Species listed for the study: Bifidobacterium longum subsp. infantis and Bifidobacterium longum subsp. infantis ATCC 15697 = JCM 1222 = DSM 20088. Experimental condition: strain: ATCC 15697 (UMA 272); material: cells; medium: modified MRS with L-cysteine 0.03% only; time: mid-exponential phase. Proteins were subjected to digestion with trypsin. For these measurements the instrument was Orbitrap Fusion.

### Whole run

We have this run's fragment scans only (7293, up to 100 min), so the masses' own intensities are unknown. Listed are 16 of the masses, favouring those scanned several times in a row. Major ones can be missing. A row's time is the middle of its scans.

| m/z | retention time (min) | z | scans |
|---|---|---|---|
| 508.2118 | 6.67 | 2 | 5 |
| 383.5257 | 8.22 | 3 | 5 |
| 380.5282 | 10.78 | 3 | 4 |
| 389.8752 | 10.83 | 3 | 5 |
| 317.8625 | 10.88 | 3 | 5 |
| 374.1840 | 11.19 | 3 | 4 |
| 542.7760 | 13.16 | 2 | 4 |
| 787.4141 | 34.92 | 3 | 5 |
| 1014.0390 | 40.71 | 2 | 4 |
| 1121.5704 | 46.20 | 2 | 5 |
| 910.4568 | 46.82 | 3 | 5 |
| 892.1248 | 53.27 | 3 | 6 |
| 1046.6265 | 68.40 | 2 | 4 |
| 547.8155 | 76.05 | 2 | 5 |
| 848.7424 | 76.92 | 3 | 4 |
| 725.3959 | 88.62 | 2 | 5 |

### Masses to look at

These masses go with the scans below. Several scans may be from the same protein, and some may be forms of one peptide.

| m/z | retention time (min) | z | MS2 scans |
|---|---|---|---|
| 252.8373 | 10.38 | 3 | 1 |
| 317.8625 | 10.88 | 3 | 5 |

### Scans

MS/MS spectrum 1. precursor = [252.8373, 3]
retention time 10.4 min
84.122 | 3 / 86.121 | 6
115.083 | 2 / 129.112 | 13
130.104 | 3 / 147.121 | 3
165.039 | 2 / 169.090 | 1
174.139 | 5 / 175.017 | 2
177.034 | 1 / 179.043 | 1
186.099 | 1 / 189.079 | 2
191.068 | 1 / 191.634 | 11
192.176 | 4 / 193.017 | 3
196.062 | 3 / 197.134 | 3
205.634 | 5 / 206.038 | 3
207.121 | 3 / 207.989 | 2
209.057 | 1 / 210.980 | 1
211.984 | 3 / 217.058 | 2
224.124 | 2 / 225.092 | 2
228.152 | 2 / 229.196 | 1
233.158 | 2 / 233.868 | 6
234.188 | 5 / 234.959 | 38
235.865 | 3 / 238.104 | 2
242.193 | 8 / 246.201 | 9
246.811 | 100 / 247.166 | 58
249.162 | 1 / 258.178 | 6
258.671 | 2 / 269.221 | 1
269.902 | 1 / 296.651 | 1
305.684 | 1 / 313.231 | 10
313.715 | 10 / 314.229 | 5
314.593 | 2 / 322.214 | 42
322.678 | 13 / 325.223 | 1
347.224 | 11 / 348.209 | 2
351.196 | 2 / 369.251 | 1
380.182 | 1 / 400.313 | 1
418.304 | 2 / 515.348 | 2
Leading candidate: LKPATVK [90%]
Source protein: Large ribosomal subunit protein uL1 (rplA, B7GNJ5)
Fragment annotation: 247.166 is p-NH3^3, 322.214 is y6^2, 347.224 is y3, 242.193 is b2, 205.634 is b4^2, 197.134 is b4-NH3^2, 115.083 is y2-NH3^2, 249.162 is y5-H2O^2

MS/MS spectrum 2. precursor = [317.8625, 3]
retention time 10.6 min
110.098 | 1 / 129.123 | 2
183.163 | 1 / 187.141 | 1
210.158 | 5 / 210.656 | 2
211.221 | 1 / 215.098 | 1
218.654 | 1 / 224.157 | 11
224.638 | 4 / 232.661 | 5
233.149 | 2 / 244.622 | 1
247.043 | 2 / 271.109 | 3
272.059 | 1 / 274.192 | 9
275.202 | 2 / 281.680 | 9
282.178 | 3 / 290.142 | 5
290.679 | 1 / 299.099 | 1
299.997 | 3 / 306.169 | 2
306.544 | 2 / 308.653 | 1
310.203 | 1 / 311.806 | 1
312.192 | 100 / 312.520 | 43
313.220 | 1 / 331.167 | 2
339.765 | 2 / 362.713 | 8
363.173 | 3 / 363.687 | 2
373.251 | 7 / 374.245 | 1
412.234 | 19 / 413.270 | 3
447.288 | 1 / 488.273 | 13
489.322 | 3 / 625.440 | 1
Leading candidate: KVVHDVVR [99%]
Source protein: Single-stranded nucleic acid binding R3H domain protein (Blon_2495, B7GPF4)
Fragment annotation: 312.192 is p-NH3^3, 412.234 is y7^2, 488.273 is y4, 274.192 is y2, 362.713 is y6^2, 373.251 is y3, 232.661 is b4^2, 210.158 is b2-H2O, 215.098 is int(DV), 310.203 is b3-NH3, 447.288 is b4-NH3

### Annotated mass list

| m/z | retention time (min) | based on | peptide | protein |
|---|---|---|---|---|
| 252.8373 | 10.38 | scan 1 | LKPATVK | rplA |
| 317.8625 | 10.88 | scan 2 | KVVHDVVR | Single-stranded nucleic acid binding R3H domain protein (B7GPF4) |